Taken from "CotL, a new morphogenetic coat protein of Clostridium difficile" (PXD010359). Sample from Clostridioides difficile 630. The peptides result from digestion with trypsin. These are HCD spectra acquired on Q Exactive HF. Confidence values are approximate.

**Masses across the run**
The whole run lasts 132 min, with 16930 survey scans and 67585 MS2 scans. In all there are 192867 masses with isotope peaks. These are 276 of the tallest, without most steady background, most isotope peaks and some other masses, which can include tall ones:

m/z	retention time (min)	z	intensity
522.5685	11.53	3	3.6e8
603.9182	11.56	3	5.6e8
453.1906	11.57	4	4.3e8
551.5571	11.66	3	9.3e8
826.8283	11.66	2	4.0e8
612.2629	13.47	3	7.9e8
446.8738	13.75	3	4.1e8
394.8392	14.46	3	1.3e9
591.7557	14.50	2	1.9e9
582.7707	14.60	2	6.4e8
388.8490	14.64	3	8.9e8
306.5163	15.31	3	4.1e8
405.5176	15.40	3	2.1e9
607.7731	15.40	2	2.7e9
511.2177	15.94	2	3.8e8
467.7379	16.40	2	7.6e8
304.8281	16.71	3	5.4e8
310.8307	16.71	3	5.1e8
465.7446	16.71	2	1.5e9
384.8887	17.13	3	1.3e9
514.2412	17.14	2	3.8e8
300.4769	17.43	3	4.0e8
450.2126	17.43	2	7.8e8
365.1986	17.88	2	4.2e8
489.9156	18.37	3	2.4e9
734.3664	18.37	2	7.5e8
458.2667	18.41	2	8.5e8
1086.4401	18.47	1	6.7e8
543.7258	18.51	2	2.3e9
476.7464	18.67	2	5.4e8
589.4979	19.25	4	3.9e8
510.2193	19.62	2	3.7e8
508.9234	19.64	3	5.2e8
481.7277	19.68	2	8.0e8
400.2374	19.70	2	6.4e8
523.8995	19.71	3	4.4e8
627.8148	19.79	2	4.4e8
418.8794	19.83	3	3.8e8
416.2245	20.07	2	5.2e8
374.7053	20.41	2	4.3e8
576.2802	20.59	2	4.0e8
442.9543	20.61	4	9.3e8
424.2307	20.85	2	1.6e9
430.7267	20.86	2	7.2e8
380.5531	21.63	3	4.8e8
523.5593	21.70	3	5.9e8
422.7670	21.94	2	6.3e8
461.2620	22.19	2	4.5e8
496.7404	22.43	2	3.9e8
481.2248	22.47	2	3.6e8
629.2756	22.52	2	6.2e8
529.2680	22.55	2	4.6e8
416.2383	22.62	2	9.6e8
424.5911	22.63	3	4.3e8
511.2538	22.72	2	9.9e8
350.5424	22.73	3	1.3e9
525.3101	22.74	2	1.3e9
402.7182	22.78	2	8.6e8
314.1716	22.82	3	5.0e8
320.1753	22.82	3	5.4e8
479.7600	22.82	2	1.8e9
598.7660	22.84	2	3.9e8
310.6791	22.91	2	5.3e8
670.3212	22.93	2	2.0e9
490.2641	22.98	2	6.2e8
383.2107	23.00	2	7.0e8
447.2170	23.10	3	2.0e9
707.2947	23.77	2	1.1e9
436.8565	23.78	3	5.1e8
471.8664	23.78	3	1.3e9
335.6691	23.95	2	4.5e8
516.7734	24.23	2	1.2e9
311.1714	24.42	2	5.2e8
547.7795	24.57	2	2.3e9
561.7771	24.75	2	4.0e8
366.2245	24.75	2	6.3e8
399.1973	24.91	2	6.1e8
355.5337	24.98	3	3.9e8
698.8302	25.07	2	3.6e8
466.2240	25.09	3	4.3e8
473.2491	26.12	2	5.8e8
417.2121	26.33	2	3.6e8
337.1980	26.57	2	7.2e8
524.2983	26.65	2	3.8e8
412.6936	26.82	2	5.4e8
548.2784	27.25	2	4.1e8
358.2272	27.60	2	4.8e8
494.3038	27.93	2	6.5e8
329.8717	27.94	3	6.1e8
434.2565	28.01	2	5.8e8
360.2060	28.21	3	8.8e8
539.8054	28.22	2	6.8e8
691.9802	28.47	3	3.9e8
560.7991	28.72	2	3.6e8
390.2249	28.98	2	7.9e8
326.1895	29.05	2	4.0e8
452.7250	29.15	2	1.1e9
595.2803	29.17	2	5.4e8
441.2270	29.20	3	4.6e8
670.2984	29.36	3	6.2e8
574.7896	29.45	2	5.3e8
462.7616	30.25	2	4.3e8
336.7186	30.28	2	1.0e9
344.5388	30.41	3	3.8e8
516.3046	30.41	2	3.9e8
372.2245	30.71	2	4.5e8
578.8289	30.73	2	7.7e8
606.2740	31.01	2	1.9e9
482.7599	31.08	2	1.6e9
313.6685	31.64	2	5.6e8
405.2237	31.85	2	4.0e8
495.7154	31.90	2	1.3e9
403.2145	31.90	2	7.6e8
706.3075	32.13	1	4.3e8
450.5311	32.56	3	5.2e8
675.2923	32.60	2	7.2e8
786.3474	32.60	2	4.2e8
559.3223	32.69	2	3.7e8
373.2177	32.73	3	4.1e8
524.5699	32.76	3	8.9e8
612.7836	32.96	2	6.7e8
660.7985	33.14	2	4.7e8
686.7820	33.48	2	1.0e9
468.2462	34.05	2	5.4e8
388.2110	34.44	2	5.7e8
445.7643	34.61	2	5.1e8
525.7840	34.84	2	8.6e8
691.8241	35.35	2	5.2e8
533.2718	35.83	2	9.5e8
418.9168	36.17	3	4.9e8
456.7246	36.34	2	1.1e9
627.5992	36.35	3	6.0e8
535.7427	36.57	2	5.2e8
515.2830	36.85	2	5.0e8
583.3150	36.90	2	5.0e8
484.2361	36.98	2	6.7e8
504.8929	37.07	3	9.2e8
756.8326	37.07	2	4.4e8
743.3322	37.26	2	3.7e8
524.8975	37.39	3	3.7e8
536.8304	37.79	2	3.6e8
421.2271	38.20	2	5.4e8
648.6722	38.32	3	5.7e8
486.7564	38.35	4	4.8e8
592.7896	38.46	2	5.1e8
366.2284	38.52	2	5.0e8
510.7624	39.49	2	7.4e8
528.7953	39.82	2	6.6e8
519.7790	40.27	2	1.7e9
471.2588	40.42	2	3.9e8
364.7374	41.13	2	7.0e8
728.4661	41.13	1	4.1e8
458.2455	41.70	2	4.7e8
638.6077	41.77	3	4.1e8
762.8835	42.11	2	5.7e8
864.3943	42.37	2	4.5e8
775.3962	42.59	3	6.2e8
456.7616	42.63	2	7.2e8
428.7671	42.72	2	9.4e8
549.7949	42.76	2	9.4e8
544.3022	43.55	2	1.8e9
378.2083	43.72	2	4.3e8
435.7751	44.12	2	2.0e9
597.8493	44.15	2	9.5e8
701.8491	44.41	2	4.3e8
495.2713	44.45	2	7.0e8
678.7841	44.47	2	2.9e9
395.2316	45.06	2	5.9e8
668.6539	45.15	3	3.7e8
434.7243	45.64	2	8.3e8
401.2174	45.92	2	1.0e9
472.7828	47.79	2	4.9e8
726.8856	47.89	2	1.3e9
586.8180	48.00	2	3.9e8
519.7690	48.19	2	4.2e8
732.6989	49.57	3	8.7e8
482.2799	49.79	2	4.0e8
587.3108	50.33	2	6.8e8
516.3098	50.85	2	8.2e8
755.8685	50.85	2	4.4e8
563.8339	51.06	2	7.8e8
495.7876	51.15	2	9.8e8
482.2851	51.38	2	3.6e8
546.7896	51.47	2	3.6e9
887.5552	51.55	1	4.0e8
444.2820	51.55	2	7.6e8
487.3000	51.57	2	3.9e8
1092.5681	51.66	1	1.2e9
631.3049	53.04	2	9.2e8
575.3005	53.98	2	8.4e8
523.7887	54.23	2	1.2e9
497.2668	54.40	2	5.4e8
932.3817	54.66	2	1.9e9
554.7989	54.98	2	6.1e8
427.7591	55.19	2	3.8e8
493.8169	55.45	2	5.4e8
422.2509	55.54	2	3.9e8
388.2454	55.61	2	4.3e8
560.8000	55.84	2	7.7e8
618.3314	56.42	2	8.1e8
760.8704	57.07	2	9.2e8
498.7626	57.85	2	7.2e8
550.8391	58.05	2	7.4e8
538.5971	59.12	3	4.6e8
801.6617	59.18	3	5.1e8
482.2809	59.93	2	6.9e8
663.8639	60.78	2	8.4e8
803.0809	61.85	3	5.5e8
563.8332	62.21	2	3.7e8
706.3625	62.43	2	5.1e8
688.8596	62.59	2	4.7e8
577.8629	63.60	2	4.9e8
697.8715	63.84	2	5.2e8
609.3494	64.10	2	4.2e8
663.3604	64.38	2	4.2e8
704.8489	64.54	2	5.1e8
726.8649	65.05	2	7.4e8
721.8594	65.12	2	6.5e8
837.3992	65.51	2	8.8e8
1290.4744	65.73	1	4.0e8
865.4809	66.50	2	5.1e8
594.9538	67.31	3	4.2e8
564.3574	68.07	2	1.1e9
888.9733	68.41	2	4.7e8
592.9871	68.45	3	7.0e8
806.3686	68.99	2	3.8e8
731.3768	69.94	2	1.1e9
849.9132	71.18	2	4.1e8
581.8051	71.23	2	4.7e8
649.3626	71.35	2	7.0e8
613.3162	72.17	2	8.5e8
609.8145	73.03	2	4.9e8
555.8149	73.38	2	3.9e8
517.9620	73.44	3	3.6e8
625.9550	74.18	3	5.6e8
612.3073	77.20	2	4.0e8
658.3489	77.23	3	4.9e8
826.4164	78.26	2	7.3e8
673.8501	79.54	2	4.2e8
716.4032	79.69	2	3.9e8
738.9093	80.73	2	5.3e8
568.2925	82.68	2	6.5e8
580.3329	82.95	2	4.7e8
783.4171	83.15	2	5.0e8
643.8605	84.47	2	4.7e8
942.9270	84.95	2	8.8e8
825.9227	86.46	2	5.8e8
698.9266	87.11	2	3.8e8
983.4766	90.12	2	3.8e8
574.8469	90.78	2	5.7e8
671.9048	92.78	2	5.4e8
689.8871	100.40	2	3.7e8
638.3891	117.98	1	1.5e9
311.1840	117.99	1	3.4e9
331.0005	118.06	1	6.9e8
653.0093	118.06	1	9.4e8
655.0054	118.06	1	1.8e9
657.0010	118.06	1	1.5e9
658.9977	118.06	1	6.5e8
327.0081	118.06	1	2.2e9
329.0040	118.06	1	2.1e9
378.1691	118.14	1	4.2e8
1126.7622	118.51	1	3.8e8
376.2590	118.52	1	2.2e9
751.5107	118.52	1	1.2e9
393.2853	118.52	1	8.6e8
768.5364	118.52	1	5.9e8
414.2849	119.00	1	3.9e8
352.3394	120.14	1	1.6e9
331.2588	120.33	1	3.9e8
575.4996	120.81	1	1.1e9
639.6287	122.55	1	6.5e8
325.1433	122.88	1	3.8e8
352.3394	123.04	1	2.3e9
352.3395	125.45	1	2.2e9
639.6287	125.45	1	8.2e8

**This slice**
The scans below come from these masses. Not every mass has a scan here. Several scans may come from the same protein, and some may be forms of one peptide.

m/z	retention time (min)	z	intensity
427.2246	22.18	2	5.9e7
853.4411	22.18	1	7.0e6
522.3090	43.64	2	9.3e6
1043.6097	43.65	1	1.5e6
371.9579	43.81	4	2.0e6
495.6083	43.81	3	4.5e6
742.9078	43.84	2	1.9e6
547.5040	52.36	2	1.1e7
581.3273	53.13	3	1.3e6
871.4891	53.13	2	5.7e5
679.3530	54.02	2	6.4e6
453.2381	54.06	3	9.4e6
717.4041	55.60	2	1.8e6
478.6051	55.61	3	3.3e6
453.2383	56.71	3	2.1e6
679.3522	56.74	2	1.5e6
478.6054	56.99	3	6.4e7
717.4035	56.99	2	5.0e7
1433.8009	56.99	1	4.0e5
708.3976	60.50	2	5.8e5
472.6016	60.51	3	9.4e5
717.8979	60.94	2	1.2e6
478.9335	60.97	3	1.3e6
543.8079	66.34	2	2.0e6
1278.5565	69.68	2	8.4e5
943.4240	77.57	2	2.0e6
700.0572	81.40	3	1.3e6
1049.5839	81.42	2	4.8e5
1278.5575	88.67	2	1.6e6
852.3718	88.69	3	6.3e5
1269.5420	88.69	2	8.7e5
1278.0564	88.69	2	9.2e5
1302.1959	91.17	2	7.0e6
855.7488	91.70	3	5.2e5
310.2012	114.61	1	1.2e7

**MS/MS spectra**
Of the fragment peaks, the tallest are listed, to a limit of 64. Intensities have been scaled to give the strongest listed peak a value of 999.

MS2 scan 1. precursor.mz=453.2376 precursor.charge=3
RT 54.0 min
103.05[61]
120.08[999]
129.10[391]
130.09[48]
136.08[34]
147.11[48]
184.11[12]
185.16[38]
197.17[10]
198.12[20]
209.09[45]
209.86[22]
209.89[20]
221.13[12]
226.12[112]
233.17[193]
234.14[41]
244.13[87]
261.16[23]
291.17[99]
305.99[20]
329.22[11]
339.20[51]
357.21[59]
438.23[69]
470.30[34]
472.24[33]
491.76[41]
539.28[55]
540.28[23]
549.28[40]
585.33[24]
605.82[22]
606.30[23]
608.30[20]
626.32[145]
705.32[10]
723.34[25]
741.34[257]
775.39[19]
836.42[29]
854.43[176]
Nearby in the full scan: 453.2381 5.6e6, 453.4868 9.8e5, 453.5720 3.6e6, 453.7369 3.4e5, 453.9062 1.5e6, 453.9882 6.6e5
Proposed peptide: FLDKLN[Deamidated]STFGSK (confidence 0.99)
From: Oxidoreductase (CD630_16230, Q186H7)
Ion assignments:
mz,ion
147.11,y1
234.14,y2
291.17,y3
438.23,y4
539.28,y5
626.32,y6
741.34,y7
854.43,y8
491.76,y9++
549.28,y10++
605.82,y11++
261.16,b2
606.30,b11++
129.10,y1-H2O
130.09,y1-NH3
608.30,y6-H2O
836.42,y8-H2O
244.13,b4-NH3++
233.17,a2
357.21,internal LDK
470.30,internal LDKL
472.24,internal DKLN[Deamidated]
120.08,immonium F

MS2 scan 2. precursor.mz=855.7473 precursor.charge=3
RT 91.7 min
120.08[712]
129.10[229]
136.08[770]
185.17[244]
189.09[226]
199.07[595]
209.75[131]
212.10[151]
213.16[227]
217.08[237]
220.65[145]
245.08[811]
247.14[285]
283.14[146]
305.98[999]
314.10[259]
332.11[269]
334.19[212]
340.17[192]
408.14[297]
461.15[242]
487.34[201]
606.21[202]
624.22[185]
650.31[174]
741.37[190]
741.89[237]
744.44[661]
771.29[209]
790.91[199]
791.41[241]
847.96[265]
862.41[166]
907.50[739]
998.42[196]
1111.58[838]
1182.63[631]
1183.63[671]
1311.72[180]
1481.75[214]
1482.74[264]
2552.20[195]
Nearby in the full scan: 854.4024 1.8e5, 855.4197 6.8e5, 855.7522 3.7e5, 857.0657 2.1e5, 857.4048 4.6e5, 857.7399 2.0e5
Proposed peptide: DTDEYFVIVGN[Deamidated]GAAGFYAADAIRK isolated at M+1 (confidence 0.85)
From: Oxidoreductase (CD630_16230, Q186H7)
Ion assignments:
mz,ion
487.34,y4
744.44,y7
907.50,y8
1111.58,y10
1182.63,y11
1482.74,y15
791.41,y16++
847.96,y17++
217.08,b2
332.11,b3
461.15,b4
624.22,b5
771.29,b6
129.10,y1-H2O
199.07,b2-H2O
314.10,b3-H2O
606.21,b5-H2O
189.09,a2
185.17,internal VI-CO
213.16,internal VI
245.08,internal DE
247.14,internal FV
408.14,internal DEY
120.08,immonium F
136.08,immonium Y
1183.63,y11 13C

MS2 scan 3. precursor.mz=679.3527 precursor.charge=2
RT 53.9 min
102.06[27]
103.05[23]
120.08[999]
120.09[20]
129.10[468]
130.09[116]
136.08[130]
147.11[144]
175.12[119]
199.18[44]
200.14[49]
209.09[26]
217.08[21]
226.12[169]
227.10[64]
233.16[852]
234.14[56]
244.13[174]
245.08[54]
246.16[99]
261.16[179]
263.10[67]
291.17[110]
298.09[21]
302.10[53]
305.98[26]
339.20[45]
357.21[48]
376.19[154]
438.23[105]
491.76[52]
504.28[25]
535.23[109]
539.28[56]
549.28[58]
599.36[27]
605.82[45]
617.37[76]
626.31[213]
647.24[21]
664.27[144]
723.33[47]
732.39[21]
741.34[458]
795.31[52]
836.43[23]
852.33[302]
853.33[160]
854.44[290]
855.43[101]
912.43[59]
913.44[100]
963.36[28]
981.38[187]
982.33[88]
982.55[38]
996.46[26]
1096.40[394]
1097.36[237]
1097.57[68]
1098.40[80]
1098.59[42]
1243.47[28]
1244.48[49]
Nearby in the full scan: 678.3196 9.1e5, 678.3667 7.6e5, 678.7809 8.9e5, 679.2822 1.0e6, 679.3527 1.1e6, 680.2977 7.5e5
Same neutral mass as scan 1, at another charge and at about the same time. The peaks in common include scan 1's y3, y4, y5, y6, y7, y9++, y10++ and y11++.
Proposed peptide: FLDKLN[Deamidated]STFGSK (confidence 0.99)
From: Oxidoreductase (CD630_16230, Q186H7)
Ion assignments:
mz,ion
147.11,y1
234.14,y2
291.17,y3
438.23,y4
539.28,y5
626.31,y6
741.34,y7
491.76,y9++
549.28,y10++
605.82,y11++
261.16,b2
376.19,b3
504.28,b4
617.37,b5
732.39,b6
129.10,y1-H2O
130.09,y1-NH3
723.33,y7-H2O
599.36,b5-H2O
233.16,a2
244.13,internal DK
357.21,internal LDK
120.08,immonium F

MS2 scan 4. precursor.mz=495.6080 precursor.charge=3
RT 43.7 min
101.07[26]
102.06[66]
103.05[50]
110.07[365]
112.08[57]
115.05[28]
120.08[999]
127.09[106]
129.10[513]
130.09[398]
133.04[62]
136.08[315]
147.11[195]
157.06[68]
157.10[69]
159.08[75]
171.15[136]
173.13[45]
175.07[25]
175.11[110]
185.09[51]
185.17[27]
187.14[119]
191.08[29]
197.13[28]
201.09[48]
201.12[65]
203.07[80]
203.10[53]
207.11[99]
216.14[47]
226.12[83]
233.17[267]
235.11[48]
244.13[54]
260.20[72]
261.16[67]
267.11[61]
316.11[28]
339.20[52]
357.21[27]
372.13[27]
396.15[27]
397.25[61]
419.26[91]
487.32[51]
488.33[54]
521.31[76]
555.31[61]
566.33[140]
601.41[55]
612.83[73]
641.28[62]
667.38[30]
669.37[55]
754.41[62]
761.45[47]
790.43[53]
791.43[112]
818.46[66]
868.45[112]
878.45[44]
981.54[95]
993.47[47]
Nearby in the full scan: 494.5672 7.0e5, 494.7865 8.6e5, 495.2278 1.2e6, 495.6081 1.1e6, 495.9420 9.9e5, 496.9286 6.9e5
Compared with scan 1, this peptide measures about 127.11 Da heavier. Recurring here: scan 1's b2 and y1. Moved by the same mass, divided by the ion's charge: that scan's y7 to 868.45 (y8 here), y8 to 981.54 (y9 here), y9++ to 555.31 (y10++ here), y10++ to 612.83 (y11++ here), y11++ to 669.37 (y12++ here).
Proposed peptide: FLDKLNSTFGSKK (confidence 0.99)
From: Oxidoreductase (CD630_16230, Q186H7)
Ion assignments:
mz,ion
147.11,y1
419.26,y4
566.33,y5
667.38,y6
754.41,y7
868.45,y8
981.54,y9
555.31,y10++
612.83,y11++
669.37,y12++
261.16,b2
129.10,y1-H2O
130.09,y1-NH3
244.13,b4-NH3++
233.17,a2
216.14,internal SK
357.21,internal LDK
120.08,immonium F

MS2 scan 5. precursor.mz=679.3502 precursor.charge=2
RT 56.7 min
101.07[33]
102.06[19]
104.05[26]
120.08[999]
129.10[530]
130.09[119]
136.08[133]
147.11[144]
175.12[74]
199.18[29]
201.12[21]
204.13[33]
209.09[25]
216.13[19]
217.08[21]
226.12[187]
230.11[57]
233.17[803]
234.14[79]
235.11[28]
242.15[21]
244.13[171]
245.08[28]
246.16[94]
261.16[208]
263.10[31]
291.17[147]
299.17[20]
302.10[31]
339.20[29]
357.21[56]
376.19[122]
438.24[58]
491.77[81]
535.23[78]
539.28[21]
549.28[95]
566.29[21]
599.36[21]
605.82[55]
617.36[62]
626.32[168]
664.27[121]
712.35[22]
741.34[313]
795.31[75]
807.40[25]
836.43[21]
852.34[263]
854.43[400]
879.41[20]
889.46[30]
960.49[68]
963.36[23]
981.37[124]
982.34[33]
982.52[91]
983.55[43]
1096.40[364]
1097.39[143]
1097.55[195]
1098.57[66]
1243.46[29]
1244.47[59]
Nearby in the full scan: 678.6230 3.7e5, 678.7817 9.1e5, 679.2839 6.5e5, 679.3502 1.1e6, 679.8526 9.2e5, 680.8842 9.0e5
Same precursor as scan 3, but 3 min later. Shared peaks include that scan's y3, y4, y5, y6, y7, y9++, y10++ and y11++.
Proposed peptide: FLDKLN[Deamidated]STFGSK (confidence 0.99)
From: Oxidoreductase (CD630_16230, Q186H7)
Ion assignments:
mz,ion
147.11,y1
234.14,y2
291.17,y3
438.24,y4
539.28,y5
626.32,y6
741.34,y7
854.43,y8
982.52,y9
491.77,y9++
1097.55,y10
549.28,y10++
605.82,y11++
261.16,b2
376.19,b3
617.36,b5
129.10,y1-H2O
130.09,y1-NH3
216.13,y2-H2O
599.36,b5-H2O
233.17,a2
244.13,internal DK
357.21,internal LDK
120.08,immonium F

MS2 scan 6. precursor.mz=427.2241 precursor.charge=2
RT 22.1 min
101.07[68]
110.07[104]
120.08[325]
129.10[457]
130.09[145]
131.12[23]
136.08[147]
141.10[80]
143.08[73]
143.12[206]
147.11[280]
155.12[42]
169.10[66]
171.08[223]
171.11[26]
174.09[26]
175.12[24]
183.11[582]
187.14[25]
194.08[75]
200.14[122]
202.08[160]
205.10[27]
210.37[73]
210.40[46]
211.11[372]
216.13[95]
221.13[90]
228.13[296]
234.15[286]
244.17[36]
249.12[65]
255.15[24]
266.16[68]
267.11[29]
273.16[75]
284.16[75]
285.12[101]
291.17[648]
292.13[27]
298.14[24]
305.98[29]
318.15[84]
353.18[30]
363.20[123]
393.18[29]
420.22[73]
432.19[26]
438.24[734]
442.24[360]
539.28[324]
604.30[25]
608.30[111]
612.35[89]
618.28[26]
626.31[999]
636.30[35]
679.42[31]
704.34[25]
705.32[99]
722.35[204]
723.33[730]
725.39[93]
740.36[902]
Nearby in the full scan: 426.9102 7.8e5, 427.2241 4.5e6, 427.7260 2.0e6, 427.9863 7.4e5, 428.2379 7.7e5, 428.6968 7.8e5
Relative to scan 5, the neutral mass is about 504.25 Da lighter. Shared peaks include scan 5's y1, y2, y3, y4, y5 and y6.
Proposed peptide: LNSTFGSK (confidence 0.99)
From: Oxidoreductase (CD630_16230, Q186H7)
Ion assignments:
mz,ion
147.11,y1
234.15,y2
291.17,y3
438.24,y4
539.28,y5
626.31,y6
740.36,y7
228.13,b2
129.10,y1-H2O
130.09,y1-NH3
216.13,y2-H2O
273.16,y3-H2O
420.22,y4-H2O
608.30,y6-H2O
722.35,y7-H2O
723.33,y7-NH3
211.11,b2-NH3
298.14,b3-NH3
200.14,a2
174.09,internal NS-CO
202.08,internal NS
205.10,internal FG
221.13,internal TF-CO
249.12,internal TF
292.13,internal FGS
393.18,internal STFG
120.08,immonium F

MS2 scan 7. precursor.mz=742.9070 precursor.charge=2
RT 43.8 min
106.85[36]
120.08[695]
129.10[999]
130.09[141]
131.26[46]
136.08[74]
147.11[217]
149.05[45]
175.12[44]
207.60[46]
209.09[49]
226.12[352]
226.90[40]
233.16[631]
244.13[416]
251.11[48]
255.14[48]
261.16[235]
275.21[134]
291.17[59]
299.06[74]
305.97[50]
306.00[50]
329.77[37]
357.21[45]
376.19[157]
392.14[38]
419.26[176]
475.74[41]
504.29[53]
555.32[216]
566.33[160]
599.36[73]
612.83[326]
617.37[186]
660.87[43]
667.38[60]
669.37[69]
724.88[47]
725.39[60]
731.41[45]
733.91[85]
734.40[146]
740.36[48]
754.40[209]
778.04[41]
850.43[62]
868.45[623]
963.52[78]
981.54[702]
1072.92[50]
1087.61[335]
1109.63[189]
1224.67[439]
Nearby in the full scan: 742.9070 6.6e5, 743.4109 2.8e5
The same neutral mass as scan 4, at another charge and at about the same time. Recurring here: scan 4's y5, y6, y7, y8, y9, y10++, y11++ and y12++.
Proposed peptide: FLDKLNSTFGSKK (confidence 0.99)
From: Oxidoreductase (CD630_16230, Q186H7)
Ion assignments:
mz,ion
147.11,y1
275.21,y2
419.26,y4
566.33,y5
667.38,y6
754.40,y7
868.45,y8
981.54,y9
1109.63,y10
555.32,y10++
1224.67,y11
612.83,y11++
669.37,y12++
261.16,b2
376.19,b3
504.29,b4
617.37,b5
731.41,b6
129.10,y1-H2O
130.09,y1-NH3
850.43,y8-H2O
963.52,y9-H2O
660.87,y12-NH3++
599.36,b5-H2O
233.16,a2
733.91,precursor-H2O++
734.40,precursor-NH3++
244.13,internal DK
357.21,internal LDK
120.08,immonium F

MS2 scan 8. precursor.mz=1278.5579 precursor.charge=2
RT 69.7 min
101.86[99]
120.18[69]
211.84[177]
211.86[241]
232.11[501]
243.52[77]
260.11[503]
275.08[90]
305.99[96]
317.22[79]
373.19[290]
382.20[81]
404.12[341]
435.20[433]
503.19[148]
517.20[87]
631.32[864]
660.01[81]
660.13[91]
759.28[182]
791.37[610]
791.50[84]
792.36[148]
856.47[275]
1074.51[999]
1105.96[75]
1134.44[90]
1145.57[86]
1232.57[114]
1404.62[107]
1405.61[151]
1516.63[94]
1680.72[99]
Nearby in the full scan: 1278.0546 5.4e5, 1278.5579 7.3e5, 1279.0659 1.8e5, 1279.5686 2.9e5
Proposed peptide: C[Carbamidomethyl]VIC[Carbamidomethyl]NEVFEGDSAPSVC[Carbamidomethyl]PVC[Carbamidomethyl]GAK isolated at M+1 (confidence 0.90)
From: Oxidoreductase (CD630_16230, Q186H7)
Ion assignments:
mz,ion
435.20,y4
631.32,y6
791.37,y7
1074.51,y10
1145.57,y11
1232.57,y12
1404.62,y14
1680.72,y16
260.11,b2
373.19,b3
1516.63,y15-NH3
759.28,b6-NH3
1134.44,b9-NH3
232.11,a2
275.08,internal C[Carbamidomethyl]N
404.12,internal C[Carbamidomethyl]NE
503.19,internal C[Carbamidomethyl]NEV
1405.61,y14 13C

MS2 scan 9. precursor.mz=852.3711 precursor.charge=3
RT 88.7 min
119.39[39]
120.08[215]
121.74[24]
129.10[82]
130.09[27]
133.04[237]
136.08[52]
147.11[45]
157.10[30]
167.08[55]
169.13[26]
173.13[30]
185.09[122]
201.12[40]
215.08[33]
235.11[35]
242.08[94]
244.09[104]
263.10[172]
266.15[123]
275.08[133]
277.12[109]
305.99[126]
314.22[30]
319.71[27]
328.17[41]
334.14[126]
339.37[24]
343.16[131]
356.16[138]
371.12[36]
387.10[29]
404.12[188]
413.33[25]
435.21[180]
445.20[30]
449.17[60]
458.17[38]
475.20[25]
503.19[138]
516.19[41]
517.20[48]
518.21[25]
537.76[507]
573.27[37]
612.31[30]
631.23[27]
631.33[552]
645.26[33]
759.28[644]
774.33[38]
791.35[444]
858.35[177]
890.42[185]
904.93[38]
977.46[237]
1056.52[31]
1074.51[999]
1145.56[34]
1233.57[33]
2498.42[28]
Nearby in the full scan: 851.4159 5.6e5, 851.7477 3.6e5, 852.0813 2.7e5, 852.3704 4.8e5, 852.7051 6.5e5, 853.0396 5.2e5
Proposed peptide: C[Carbamidomethyl]VIC[Carbamidomethyl]NEVFEGDSAPSVC[Carbamidomethyl]PVC[Carbamidomethyl]GAK (confidence 0.90)
From: Oxidoreductase (CD630_16230, Q186H7)
Ion assignments:
mz,ion
147.11,y1
435.21,y4
631.33,y6
791.35,y7
890.42,y8
977.46,y9
1074.51,y10
537.76,y10++
1145.56,y11
573.27,y11++
129.10,y1-H2O
130.09,y1-NH3
201.12,y2-NH3
774.33,y7-NH3
759.28,b6-NH3
858.35,b7-NH3
133.04,a1
157.10,internal PS-CO
167.08,internal PS-H2O
185.09,internal PS
244.09,internal NE
275.08,internal C[Carbamidomethyl]N
277.12,internal FE
334.14,internal FEG
343.16,internal NEV
404.12,internal C[Carbamidomethyl]NE
449.17,internal FEGD
503.19,internal C[Carbamidomethyl]NEV
120.08,immonium F

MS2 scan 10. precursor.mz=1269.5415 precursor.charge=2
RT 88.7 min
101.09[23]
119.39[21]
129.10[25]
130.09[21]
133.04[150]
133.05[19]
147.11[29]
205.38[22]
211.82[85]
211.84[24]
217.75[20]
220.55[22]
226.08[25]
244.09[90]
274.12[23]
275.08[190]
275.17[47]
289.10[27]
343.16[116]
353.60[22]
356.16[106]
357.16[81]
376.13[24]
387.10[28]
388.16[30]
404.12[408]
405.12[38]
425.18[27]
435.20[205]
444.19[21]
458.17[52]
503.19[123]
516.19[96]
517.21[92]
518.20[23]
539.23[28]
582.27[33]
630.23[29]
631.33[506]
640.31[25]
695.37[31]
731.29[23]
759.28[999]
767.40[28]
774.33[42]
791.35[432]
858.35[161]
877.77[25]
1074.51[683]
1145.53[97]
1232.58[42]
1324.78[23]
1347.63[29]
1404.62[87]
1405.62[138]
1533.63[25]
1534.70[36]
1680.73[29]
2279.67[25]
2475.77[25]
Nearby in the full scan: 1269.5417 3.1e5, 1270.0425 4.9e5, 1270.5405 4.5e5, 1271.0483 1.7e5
Against scan 9, the neutral mass is about 17.02 Da lighter. The peaks in common include scan 9's y1, y4, y6, y7, y10 and y11.
Proposed peptide: C[Pyro-carbamidomethyl]VIC[Carbamidomethyl]NEVFEGDSAPSVC[Carbamidomethyl]PVC[Carbamidomethyl]GAK (confidence 0.70)
From: Oxidoreductase (CD630_16230, Q186H7), if the peptide is right
Ion assignments:
mz,ion
147.11,y1
275.17,y3
435.20,y4
631.33,y6
791.35,y7
1074.51,y10
1145.53,y11
1232.58,y12
1404.62,y14
1680.73,y16
356.16,b3
516.19,b4
630.23,b5
759.28,b6
858.35,b7
129.10,y1-H2O
130.09,y1-NH3
774.33,y7-NH3
731.29,a6
244.09,internal NE
274.12,internal IC[Carbamidomethyl]
275.08,internal C[Carbamidomethyl]N
289.10,internal C[Carbamidomethyl]GA
343.16,internal NEV
357.16,internal VC[Carbamidomethyl]P
388.16,internal IC[Carbamidomethyl]N
404.12,internal C[Carbamidomethyl]NE
444.19,internal PSVC[Carbamidomethyl]
503.19,internal C[Carbamidomethyl]NEV
517.21,internal IC[Carbamidomethyl]NE
133.04,immonium C(cam)
1405.62,y14 13C

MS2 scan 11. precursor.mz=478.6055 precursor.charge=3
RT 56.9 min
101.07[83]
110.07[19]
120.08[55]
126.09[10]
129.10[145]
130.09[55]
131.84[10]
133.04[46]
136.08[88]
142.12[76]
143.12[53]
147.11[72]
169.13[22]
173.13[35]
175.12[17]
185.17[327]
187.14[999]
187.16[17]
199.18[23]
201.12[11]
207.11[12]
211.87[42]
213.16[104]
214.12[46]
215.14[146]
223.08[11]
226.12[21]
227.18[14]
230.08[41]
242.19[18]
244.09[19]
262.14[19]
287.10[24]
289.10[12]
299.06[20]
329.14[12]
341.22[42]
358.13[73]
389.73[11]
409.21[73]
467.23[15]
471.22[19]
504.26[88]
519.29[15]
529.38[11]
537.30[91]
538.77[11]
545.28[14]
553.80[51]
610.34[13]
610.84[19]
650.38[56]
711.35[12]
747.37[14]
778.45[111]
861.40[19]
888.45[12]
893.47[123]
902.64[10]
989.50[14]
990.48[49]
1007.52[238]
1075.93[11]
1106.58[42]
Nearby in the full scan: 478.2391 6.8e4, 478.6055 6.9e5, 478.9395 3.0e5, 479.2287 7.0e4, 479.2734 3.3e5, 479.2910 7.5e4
Proposed peptide: TIIVNDGAIKFDK (confidence 0.99)
From: Oxidoreductase (CD630_16230, Q186H7)
Ion assignments:
mz,ion
147.11,y1
262.14,y2
409.21,y3
537.30,y4
650.38,y5
778.45,y7
389.73,y7++
893.47,y8
1007.52,y9
504.26,y9++
1106.58,y10
553.80,y10++
610.34,y11++
215.14,b2
129.10,y1-H2O
130.09,y1-NH3
519.29,y4-H2O
989.50,y9-H2O
990.48,y9-NH3
545.28,y10-NH3++
187.14,a2
185.17,internal IV-CO
199.18,internal II-CO
213.16,internal IV
214.12,internal VN
227.18,internal II
230.08,internal ND
242.19,internal IK
244.09,internal DGA
287.10,internal NDG
358.13,internal NDGA
120.08,immonium F
610.84,y11++ 13C

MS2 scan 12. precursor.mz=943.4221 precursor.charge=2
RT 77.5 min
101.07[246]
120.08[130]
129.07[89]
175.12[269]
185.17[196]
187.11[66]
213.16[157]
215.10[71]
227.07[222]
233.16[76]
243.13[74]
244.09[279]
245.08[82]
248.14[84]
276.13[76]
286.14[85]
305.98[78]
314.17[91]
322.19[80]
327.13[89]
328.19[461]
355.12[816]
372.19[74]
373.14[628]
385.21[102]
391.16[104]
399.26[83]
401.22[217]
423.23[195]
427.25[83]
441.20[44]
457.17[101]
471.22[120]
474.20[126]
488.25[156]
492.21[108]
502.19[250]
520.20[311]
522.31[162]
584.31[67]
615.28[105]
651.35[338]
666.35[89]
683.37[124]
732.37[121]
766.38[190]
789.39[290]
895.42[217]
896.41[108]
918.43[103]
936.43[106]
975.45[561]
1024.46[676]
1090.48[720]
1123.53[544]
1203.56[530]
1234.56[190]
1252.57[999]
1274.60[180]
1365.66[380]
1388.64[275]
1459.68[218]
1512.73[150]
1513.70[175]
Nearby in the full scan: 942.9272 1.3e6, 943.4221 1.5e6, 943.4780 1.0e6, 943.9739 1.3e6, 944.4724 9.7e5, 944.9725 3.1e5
Proposed peptide: EDQFIEVEEDEVTFR isolated at M+1 (confidence 0.90)
From: Oxidoreductase (CD630_16230, Q186H7)
Ion assignments:
mz,ion
175.12,y1
322.19,y2
423.23,y3
522.31,y4
651.35,y5
766.38,y6
895.42,y7
1024.46,y8
1123.53,y9
1252.57,y10
1365.66,y11
1512.73,y12
245.08,b2
373.14,b3
520.20,b4
1234.56,y10-H2O
227.07,b2-H2O
355.12,b3-H2O
502.19,b4-H2O
615.28,b5-H2O
492.21,a4
243.13,internal IE
244.09,internal DQ
248.14,internal QF-CO
276.13,internal QF
391.16,internal DQF
101.07,immonium Q
120.08,immonium F

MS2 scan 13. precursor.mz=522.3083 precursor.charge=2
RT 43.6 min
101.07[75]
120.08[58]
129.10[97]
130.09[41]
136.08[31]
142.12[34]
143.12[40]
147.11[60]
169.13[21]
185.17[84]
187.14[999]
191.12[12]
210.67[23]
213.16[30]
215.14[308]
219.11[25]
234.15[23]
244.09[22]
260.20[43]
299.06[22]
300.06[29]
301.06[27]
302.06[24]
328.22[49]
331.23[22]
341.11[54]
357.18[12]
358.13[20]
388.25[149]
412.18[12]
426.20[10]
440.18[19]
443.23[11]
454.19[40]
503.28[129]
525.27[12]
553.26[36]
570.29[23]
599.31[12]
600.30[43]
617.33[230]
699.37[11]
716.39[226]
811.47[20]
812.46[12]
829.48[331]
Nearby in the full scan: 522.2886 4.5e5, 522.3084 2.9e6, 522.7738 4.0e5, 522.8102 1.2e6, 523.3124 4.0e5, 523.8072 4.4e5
Relative to scan 11, this peptide measures about 390.19 Da lighter. The peaks in common include that scan's b2 and y1. Shifted by that mass: scan 11's y5 to 260.20 (y2 here), y7 to 388.25 (y4 here), y8 to 503.28 (y5 here), y9 to 617.33 (y6 here), y10 to 716.39 (y7 here).
Proposed peptide: TIIVNDGAIK (confidence 0.99)
From: Oxidoreductase (CD630_16230, Q186H7)
Ion assignments:
mz,ion
147.11,y1
260.20,y2
331.23,y3
388.25,y4
503.28,y5
617.33,y6
716.39,y7
829.48,y8
215.14,b2
328.22,b3
129.10,y1-H2O
130.09,y1-NH3
599.31,y6-H2O
600.30,y6-NH3
699.37,y7-NH3
811.47,y8-H2O
812.46,y8-NH3
187.14,a2
185.17,internal IV-CO
213.16,internal IV
244.09,internal DGA
357.18,internal DGAI
358.13,internal NDGA

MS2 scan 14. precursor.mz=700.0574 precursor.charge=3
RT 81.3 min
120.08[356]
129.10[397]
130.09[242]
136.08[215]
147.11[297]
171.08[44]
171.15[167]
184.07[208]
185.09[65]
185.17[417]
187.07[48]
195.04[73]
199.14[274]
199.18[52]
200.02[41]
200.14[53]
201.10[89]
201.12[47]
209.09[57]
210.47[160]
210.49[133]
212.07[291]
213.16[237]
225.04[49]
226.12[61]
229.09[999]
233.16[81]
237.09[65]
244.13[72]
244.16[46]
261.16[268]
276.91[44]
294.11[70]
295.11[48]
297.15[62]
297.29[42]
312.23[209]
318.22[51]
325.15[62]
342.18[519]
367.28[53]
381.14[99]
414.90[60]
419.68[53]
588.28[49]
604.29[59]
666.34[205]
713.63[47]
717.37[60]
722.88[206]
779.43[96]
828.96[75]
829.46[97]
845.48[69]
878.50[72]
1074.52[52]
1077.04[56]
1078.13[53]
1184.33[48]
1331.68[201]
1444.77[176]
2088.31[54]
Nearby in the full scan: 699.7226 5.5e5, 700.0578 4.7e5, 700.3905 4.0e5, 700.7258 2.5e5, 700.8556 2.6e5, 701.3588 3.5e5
Proposed peptide: NNIVVILGTNVDKLDEVNK isolated at M+1 (confidence 0.99)
From: Oxidoreductase (CD630_16230, Q186H7)
Ion assignments:
mz,ion
147.11,y1
261.16,y2
604.29,y5
717.37,y6
845.48,y7
1331.68,y12
666.34,y12++
1444.77,y13
722.88,y13++
779.43,y14++
828.96,y15++
878.50,y16++
229.09,b2
342.18,b3
129.10,y1-H2O
130.09,y1-NH3
244.13,y2-NH3
212.07,b2-NH3
325.15,b3-NH3
201.10,a2
171.15,internal VV-CO
185.17,internal IV-CO
199.14,internal VV
213.16,internal IV
312.23,internal IVV
829.46,y15++ 13C

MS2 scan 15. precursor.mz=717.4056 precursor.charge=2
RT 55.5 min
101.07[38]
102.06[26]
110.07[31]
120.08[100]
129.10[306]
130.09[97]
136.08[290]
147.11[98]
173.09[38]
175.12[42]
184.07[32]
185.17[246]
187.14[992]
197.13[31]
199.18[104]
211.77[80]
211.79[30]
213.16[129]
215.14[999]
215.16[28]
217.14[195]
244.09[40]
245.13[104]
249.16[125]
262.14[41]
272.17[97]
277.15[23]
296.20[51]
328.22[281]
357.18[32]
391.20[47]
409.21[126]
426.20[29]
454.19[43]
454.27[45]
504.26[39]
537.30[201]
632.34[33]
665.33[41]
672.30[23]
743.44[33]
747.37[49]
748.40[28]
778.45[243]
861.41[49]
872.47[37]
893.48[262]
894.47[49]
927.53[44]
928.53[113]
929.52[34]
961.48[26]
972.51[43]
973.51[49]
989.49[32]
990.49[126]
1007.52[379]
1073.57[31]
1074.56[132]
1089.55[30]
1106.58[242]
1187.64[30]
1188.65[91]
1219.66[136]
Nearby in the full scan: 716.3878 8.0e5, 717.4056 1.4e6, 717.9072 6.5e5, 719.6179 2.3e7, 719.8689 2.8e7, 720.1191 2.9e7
The same neutral mass as scan 11, at another charge. Shared peaks include scan 11's y2, y3, y4, y7, y8, y9, y9++ and y10.
Proposed peptide: TIIVNDGAIKFDK (confidence 0.99)
From: Oxidoreductase (CD630_16230, Q186H7)
Ion assignments:
mz,ion
147.11,y1
262.14,y2
409.21,y3
537.30,y4
778.45,y7
893.48,y8
1007.52,y9
504.26,y9++
1106.58,y10
1219.66,y11
215.14,b2
328.22,b3
129.10,y1-H2O
130.09,y1-NH3
391.20,y3-H2O
989.49,y9-H2O
990.49,y9-NH3
1089.55,y10-NH3
197.13,b2-H2O
187.14,a2
185.17,internal IV-CO
213.16,internal IV
244.09,internal DGA
357.18,internal DGAI
120.08,immonium F

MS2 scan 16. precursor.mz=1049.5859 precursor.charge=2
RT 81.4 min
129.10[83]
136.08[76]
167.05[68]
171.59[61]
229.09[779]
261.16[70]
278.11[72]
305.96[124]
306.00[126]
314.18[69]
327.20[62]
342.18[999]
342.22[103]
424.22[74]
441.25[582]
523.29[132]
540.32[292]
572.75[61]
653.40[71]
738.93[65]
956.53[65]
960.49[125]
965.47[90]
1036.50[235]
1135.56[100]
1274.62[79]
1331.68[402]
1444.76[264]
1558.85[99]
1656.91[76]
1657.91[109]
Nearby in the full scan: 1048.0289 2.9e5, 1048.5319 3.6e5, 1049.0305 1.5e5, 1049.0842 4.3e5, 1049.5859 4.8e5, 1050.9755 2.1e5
Proposed peptide: NNIVVILGTNVDKLDEVNK isolated at M+1 (confidence 0.90)
From: Oxidoreductase (CD630_16230, Q186H7)
Ion assignments:
mz,ion
261.16,y2
960.49,y8
1331.68,y12
1444.76,y13
1656.91,y15
229.09,b2
342.18,b3
441.25,b4
540.32,b5
653.40,b6
129.10,y1-H2O
424.22,b4-NH3
523.29,b5-NH3
738.93,b14-NH3++
314.18,a3
327.20,internal NIV
1657.91,y15 13C

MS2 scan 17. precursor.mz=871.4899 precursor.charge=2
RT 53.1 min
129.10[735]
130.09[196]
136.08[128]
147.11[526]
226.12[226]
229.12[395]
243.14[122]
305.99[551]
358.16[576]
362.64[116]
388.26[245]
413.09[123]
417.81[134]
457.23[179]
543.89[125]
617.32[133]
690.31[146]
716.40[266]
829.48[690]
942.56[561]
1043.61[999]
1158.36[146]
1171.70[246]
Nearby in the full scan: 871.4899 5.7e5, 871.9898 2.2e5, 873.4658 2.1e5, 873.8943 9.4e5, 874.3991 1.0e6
Relative to scan 13, the neutral mass is about 698.36 Da heavier. Shared peaks include that scan's y1, y4, y6, y7 and y8.
Proposed peptide: LDEVNKTIIVNDGAIK (confidence 0.99)
From: Oxidoreductase (CD630_16230, Q186H7)
Ion assignments:
mz,ion
147.11,y1
388.26,y4
617.32,y6
716.40,y7
829.48,y8
942.56,y9
1043.61,y10
1171.70,y11
229.12,b2
358.16,b3
457.23,b4
129.10,y1-H2O
130.09,y1-NH3
243.14,internal NK

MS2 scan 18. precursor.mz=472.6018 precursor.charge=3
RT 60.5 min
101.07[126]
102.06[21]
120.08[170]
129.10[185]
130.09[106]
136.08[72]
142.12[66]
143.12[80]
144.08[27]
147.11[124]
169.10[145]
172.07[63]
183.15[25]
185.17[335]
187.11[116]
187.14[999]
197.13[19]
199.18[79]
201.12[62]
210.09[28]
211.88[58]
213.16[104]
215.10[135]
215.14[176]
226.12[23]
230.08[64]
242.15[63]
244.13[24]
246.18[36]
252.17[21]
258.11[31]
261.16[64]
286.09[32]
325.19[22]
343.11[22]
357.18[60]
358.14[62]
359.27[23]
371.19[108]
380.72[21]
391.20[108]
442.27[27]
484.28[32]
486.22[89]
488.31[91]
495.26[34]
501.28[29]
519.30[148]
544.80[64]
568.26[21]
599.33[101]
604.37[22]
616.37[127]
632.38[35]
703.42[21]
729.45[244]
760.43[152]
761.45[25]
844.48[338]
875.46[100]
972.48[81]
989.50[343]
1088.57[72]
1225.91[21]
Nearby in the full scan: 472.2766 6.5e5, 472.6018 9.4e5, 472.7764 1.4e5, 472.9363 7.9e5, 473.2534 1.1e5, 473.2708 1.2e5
Relative to scan 11, this peptide measures about 18.01 Da lighter. Shared peaks include that scan's b2 and y1. Shifted by that mass: that scan's y2 to 244.13, y3 to 391.20, y4 to 519.30, y5 to 632.38, y7 to 760.43.
Proposed peptide: TIIVNDGAIKFD[Dehydrated]K (confidence 0.90)
From: Oxidoreductase (CD630_16230, Q186H7)
Ion assignments:
mz,ion
147.11,y1
244.13,y2
391.20,y3
519.30,y4
632.38,y5
703.42,y6
760.43,y7
380.72,y7++
875.46,y8
989.50,y9
495.26,y9++
1088.57,y10
544.80,y10++
215.14,b2
129.10,y1-H2O
130.09,y1-NH3
226.12,y2-H2O
501.28,y4-H2O
972.48,y9-NH3
197.13,b2-H2O
187.14,a2
185.17,internal IV-CO
213.16,internal IV
230.08,internal ND
242.15,internal GAI
357.18,internal DGAI
358.14,internal NDGA
120.08,immonium F

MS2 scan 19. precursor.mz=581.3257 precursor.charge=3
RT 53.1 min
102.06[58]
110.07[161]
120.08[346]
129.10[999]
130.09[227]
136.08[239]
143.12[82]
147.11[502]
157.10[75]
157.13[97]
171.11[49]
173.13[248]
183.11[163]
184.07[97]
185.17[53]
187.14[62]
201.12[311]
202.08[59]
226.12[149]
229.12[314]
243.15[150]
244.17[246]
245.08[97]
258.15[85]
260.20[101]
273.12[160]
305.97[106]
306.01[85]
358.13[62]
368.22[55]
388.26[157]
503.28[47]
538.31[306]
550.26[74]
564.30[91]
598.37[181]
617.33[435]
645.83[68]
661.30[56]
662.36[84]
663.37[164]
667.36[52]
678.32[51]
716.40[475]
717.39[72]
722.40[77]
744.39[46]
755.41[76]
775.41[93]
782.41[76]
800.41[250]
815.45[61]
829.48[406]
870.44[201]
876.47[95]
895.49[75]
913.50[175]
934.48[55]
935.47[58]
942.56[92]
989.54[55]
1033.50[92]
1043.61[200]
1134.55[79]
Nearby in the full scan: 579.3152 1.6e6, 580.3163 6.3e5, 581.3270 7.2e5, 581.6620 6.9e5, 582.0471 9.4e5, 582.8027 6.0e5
The same neutral mass as scan 17, in a different charge state and at about the same time. Recurring here: that scan's b2, y1, y4, y6, y7, y8, y9 and y10.
Proposed peptide: LDEVNKTIIVNDGAIK (confidence 0.99)
From: Oxidoreductase (CD630_16230, Q186H7)
Ion assignments:
mz,ion
147.11,y1
260.20,y2
388.26,y4
503.28,y5
617.33,y6
716.40,y7
829.48,y8
942.56,y9
1043.61,y10
229.12,b2
800.41,b7
913.50,b8
129.10,y1-H2O
130.09,y1-NH3
782.41,b7-H2O
895.49,b8-H2O
201.12,a2
102.06,immonium E

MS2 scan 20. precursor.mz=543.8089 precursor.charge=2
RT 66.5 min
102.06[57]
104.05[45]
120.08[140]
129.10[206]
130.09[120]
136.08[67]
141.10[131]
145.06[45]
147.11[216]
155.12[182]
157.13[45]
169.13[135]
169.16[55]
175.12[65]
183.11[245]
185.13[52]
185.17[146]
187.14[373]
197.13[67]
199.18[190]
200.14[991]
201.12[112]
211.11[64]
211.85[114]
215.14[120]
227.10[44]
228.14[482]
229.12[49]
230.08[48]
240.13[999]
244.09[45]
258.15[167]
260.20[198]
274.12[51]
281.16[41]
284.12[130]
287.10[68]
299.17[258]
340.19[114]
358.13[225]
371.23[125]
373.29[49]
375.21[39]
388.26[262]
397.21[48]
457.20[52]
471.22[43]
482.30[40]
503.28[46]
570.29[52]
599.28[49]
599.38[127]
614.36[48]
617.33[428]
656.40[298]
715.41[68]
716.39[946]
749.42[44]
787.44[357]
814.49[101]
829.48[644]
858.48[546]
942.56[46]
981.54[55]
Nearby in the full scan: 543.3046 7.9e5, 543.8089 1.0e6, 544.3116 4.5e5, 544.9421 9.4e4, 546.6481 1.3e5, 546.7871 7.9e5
Compared with scan 13, the neutral mass is about 43.00 Da heavier. Recurring here: that scan's y1, y2, y4, y5, y6, y7 and y8. Moved by the same mass: that scan's b2 to 258.15, b3 to 371.23.
Proposed peptide: [Carbamyl]-TIIVNDGAIK (confidence 0.90)
From: Oxidoreductase (CD630_16230, Q186H7)
Ion assignments:
mz,ion
147.11,y1
260.20,y2
388.26,y4
503.28,y5
617.33,y6
716.39,y7
829.48,y8
942.56,y9
145.06,b1
258.15,b2
371.23,b3
129.10,y1-H2O
130.09,y1-NH3
240.13,b2-H2O
244.09,internal DGA
287.10,internal NDG
358.13,internal NDGA

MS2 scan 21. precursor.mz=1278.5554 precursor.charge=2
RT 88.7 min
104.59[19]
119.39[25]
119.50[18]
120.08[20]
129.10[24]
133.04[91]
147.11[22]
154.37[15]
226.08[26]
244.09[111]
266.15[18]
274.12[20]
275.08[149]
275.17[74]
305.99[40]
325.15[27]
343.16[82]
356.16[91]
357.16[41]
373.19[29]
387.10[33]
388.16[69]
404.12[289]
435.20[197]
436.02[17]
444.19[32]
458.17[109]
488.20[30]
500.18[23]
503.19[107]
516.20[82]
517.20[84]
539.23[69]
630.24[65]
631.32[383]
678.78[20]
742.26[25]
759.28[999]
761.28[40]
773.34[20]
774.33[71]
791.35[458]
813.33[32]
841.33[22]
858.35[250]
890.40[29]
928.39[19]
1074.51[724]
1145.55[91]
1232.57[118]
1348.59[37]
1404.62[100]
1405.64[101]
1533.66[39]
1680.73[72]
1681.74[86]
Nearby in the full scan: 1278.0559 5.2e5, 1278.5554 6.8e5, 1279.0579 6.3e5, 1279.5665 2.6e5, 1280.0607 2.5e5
Proposed peptide: C[Carbamidomethyl]VIC[Carbamidomethyl]NEVFEGDSAPSVC[Carbamidomethyl]PVC[Carbamidomethyl]GAK isolated at M+1 (confidence 0.98)
From: Oxidoreductase (CD630_16230, Q186H7)
Ion assignments:
mz,ion
147.11,y1
275.17,y3
435.20,y4
631.32,y6
791.35,y7
1074.51,y10
1145.55,y11
1232.57,y12
1404.62,y14
1533.66,y15
1680.73,y16
373.19,b3
129.10,y1-H2O
774.33,y7-NH3
630.24,b5-NH3
759.28,b6-NH3
858.35,b7-NH3
133.04,a1
226.08,internal NE-H2O
244.09,internal NE
274.12,internal IC[Carbamidomethyl]
275.08,internal C[Carbamidomethyl]N
325.15,internal NEV-H2O
343.16,internal NEV
357.16,internal VC[Carbamidomethyl]P
388.16,internal IC[Carbamidomethyl]N
404.12,internal C[Carbamidomethyl]NE
444.19,internal PSVC[Carbamidomethyl]
503.19,internal C[Carbamidomethyl]NEV
120.08,immonium F
1681.74,y16 13C

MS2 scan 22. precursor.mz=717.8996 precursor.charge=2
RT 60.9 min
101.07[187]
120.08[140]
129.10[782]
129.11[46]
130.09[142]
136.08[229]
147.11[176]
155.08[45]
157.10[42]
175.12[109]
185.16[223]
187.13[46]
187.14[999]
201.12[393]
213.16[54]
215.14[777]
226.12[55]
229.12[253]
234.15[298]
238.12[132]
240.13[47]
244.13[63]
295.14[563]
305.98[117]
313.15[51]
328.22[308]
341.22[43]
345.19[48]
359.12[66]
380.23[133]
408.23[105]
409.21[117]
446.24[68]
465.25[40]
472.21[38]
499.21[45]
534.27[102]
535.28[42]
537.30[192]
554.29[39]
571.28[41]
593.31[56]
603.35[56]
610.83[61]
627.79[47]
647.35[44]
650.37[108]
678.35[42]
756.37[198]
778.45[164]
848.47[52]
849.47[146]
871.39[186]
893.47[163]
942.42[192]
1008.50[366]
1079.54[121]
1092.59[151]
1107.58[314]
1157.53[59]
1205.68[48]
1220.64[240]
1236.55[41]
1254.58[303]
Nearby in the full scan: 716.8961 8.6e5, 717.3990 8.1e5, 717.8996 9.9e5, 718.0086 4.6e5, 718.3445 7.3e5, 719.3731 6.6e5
Compared with scan 15, this peptide measures about 0.99 Da heavier. Shared peaks include that scan's b2, b3, y1, y3, y4, y7 and y8. Shifted by that mass: that scan's y9 to 1008.50, y10 to 1107.58, y11 to 1220.64.
Proposed peptide: TIIVN[Deamidated]DGAIKFDK (confidence 0.90)
From: Oxidoreductase (CD630_16230, Q186H7)
Ion assignments:
mz,ion
147.11,y1
409.21,y3
537.30,y4
778.45,y7
893.47,y8
1008.50,y9
1107.58,y10
554.29,y10++
1220.64,y11
610.83,y11++
215.14,b2
328.22,b3
129.10,y1-H2O
130.09,y1-NH3
244.13,y2-H2O
187.14,a2
185.16,internal IV-CO
213.16,internal IV
359.12,internal N[Deamidated]DGA
120.08,immonium F

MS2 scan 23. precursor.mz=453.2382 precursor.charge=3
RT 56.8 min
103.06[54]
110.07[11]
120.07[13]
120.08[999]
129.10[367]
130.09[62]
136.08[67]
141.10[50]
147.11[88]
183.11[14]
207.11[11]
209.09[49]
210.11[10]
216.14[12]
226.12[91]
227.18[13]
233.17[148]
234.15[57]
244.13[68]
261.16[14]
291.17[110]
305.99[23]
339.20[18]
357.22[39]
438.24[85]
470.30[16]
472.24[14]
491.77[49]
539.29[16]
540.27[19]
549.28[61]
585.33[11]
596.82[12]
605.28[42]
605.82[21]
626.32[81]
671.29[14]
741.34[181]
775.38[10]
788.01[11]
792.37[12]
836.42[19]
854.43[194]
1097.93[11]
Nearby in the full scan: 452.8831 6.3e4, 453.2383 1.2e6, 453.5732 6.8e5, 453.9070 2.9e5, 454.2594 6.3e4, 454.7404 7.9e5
Same precursor as scan 1, but 3 min later. Shared peaks include scan 1's y4, y5, y6, y7, y8, y9++, y10++ and y11++.
Proposed peptide: FLDKLN[Deamidated]STFGSK (confidence 0.99)
From: Oxidoreductase (CD630_16230, Q186H7)
Ion assignments:
mz,ion
147.11,y1
234.15,y2
291.17,y3
438.24,y4
539.29,y5
626.32,y6
741.34,y7
854.43,y8
491.77,y9++
549.28,y10++
605.82,y11++
261.16,b2
129.10,y1-H2O
130.09,y1-NH3
216.14,y2-H2O
836.42,y8-H2O
540.27,y10-H2O++
596.82,y11-H2O++
244.13,b4-NH3++
233.17,a2
357.22,internal LDK
470.30,internal LDKL
472.24,internal DKLN[Deamidated]
120.08,immonium F

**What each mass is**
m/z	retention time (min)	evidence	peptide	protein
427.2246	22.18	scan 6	LNSTFGSK	Oxidoreductase (Q186H7)
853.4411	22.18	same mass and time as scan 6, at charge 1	LNSTFGSK	Oxidoreductase (Q186H7)
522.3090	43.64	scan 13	TIIVNDGAIK	Oxidoreductase (Q186H7)
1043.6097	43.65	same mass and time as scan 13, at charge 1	TIIVNDGAIK	Oxidoreductase (Q186H7)
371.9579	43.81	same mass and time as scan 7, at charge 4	FLDKLNSTFGSKK	Oxidoreductase (Q186H7)
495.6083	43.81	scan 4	FLDKLNSTFGSKK	Oxidoreductase (Q186H7)
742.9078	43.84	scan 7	FLDKLNSTFGSKK	Oxidoreductase (Q186H7)
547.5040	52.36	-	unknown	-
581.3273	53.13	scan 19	LDEVNKTIIVNDGAIK	Oxidoreductase (Q186H7)
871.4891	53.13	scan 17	LDEVNKTIIVNDGAIK	Oxidoreductase (Q186H7)
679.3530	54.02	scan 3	FLDKLN[Deamidated]STFGSK	Oxidoreductase (Q186H7)
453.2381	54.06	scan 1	FLDKLN[Deamidated]STFGSK	Oxidoreductase (Q186H7)
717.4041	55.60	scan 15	TIIVNDGAIKFDK	Oxidoreductase (Q186H7)
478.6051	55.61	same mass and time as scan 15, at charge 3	TIIVNDGAIKFDK	Oxidoreductase (Q186H7)
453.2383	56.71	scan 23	FLDKLN[Deamidated]STFGSK	Oxidoreductase (Q186H7)
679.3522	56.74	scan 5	FLDKLN[Deamidated]STFGSK	Oxidoreductase (Q186H7)
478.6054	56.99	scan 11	TIIVNDGAIKFDK	Oxidoreductase (Q186H7)
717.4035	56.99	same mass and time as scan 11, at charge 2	TIIVNDGAIKFDK	Oxidoreductase (Q186H7)
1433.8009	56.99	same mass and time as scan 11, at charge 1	TIIVNDGAIKFDK	Oxidoreductase (Q186H7)
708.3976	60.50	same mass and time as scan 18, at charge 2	TIIVNDGAIKFD[Dehydrated]K	Oxidoreductase (Q186H7)
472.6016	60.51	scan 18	TIIVNDGAIKFD[Dehydrated]K	Oxidoreductase (Q186H7)
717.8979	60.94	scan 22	TIIVN[Deamidated]DGAIKFDK	Oxidoreductase (Q186H7)
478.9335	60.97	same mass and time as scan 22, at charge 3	TIIVN[Deamidated]DGAIKFDK	Oxidoreductase (Q186H7)
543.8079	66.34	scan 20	[Carbamyl]-TIIVNDGAIK	Oxidoreductase (Q186H7)
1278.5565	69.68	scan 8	C[Carbamidomethyl]VIC[Carbamidomethyl]NEVFEGDSAPSVC[Carbamidomethyl]PVC[Carbamidomethyl]GAK isolated at M+1	Oxidoreductase (Q186H7)
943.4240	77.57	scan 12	EDQFIEVEEDEVTFR isolated at M+1	Oxidoreductase (Q186H7)
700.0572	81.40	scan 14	NNIVVILGTNVDKLDEVNK isolated at M+1	Oxidoreductase (Q186H7)
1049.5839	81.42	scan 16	NNIVVILGTNVDKLDEVNK isolated at M+1	Oxidoreductase (Q186H7)
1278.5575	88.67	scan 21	C[Carbamidomethyl]VIC[Carbamidomethyl]NEVFEGDSAPSVC[Carbamidomethyl]PVC[Carbamidomethyl]GAK isolated at M+1	Oxidoreductase (Q186H7)
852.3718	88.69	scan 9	C[Carbamidomethyl]VIC[Carbamidomethyl]NEVFEGDSAPSVC[Carbamidomethyl]PVC[Carbamidomethyl]GAK	Oxidoreductase (Q186H7)
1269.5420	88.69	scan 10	C[Pyro-carbamidomethyl]VIC[Carbamidomethyl]NEVFEGDSAPSVC[Carbamidomethyl]PVC[Carbamidomethyl]GAK (uncertain)	Oxidoreductase (Q186H7), if the peptide is right
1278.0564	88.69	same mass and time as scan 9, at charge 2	C[Carbamidomethyl]VIC[Carbamidomethyl]NEVFEGDSAPSVC[Carbamidomethyl]PVC[Carbamidomethyl]GAK	Oxidoreductase (Q186H7)
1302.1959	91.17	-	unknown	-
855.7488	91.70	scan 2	DTDEYFVIVGN[Deamidated]GAAGFYAADAIRK isolated at M+1	Oxidoreductase (Q186H7)
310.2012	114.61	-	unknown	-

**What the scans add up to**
- Scans 1, 2, 3, 4, 5, 6, 7, 8, 9, 11, 12, 13, 14, 15, 16, 17, 18, 19, 20, 21, 22 and 23: 10 peptides of Oxidoreductase (CD630_16230, Q186H7). These scans cover residues 396-408, 415-452, 454-477 and 523-554 of its 843 residues. Scan 10 may belong here too.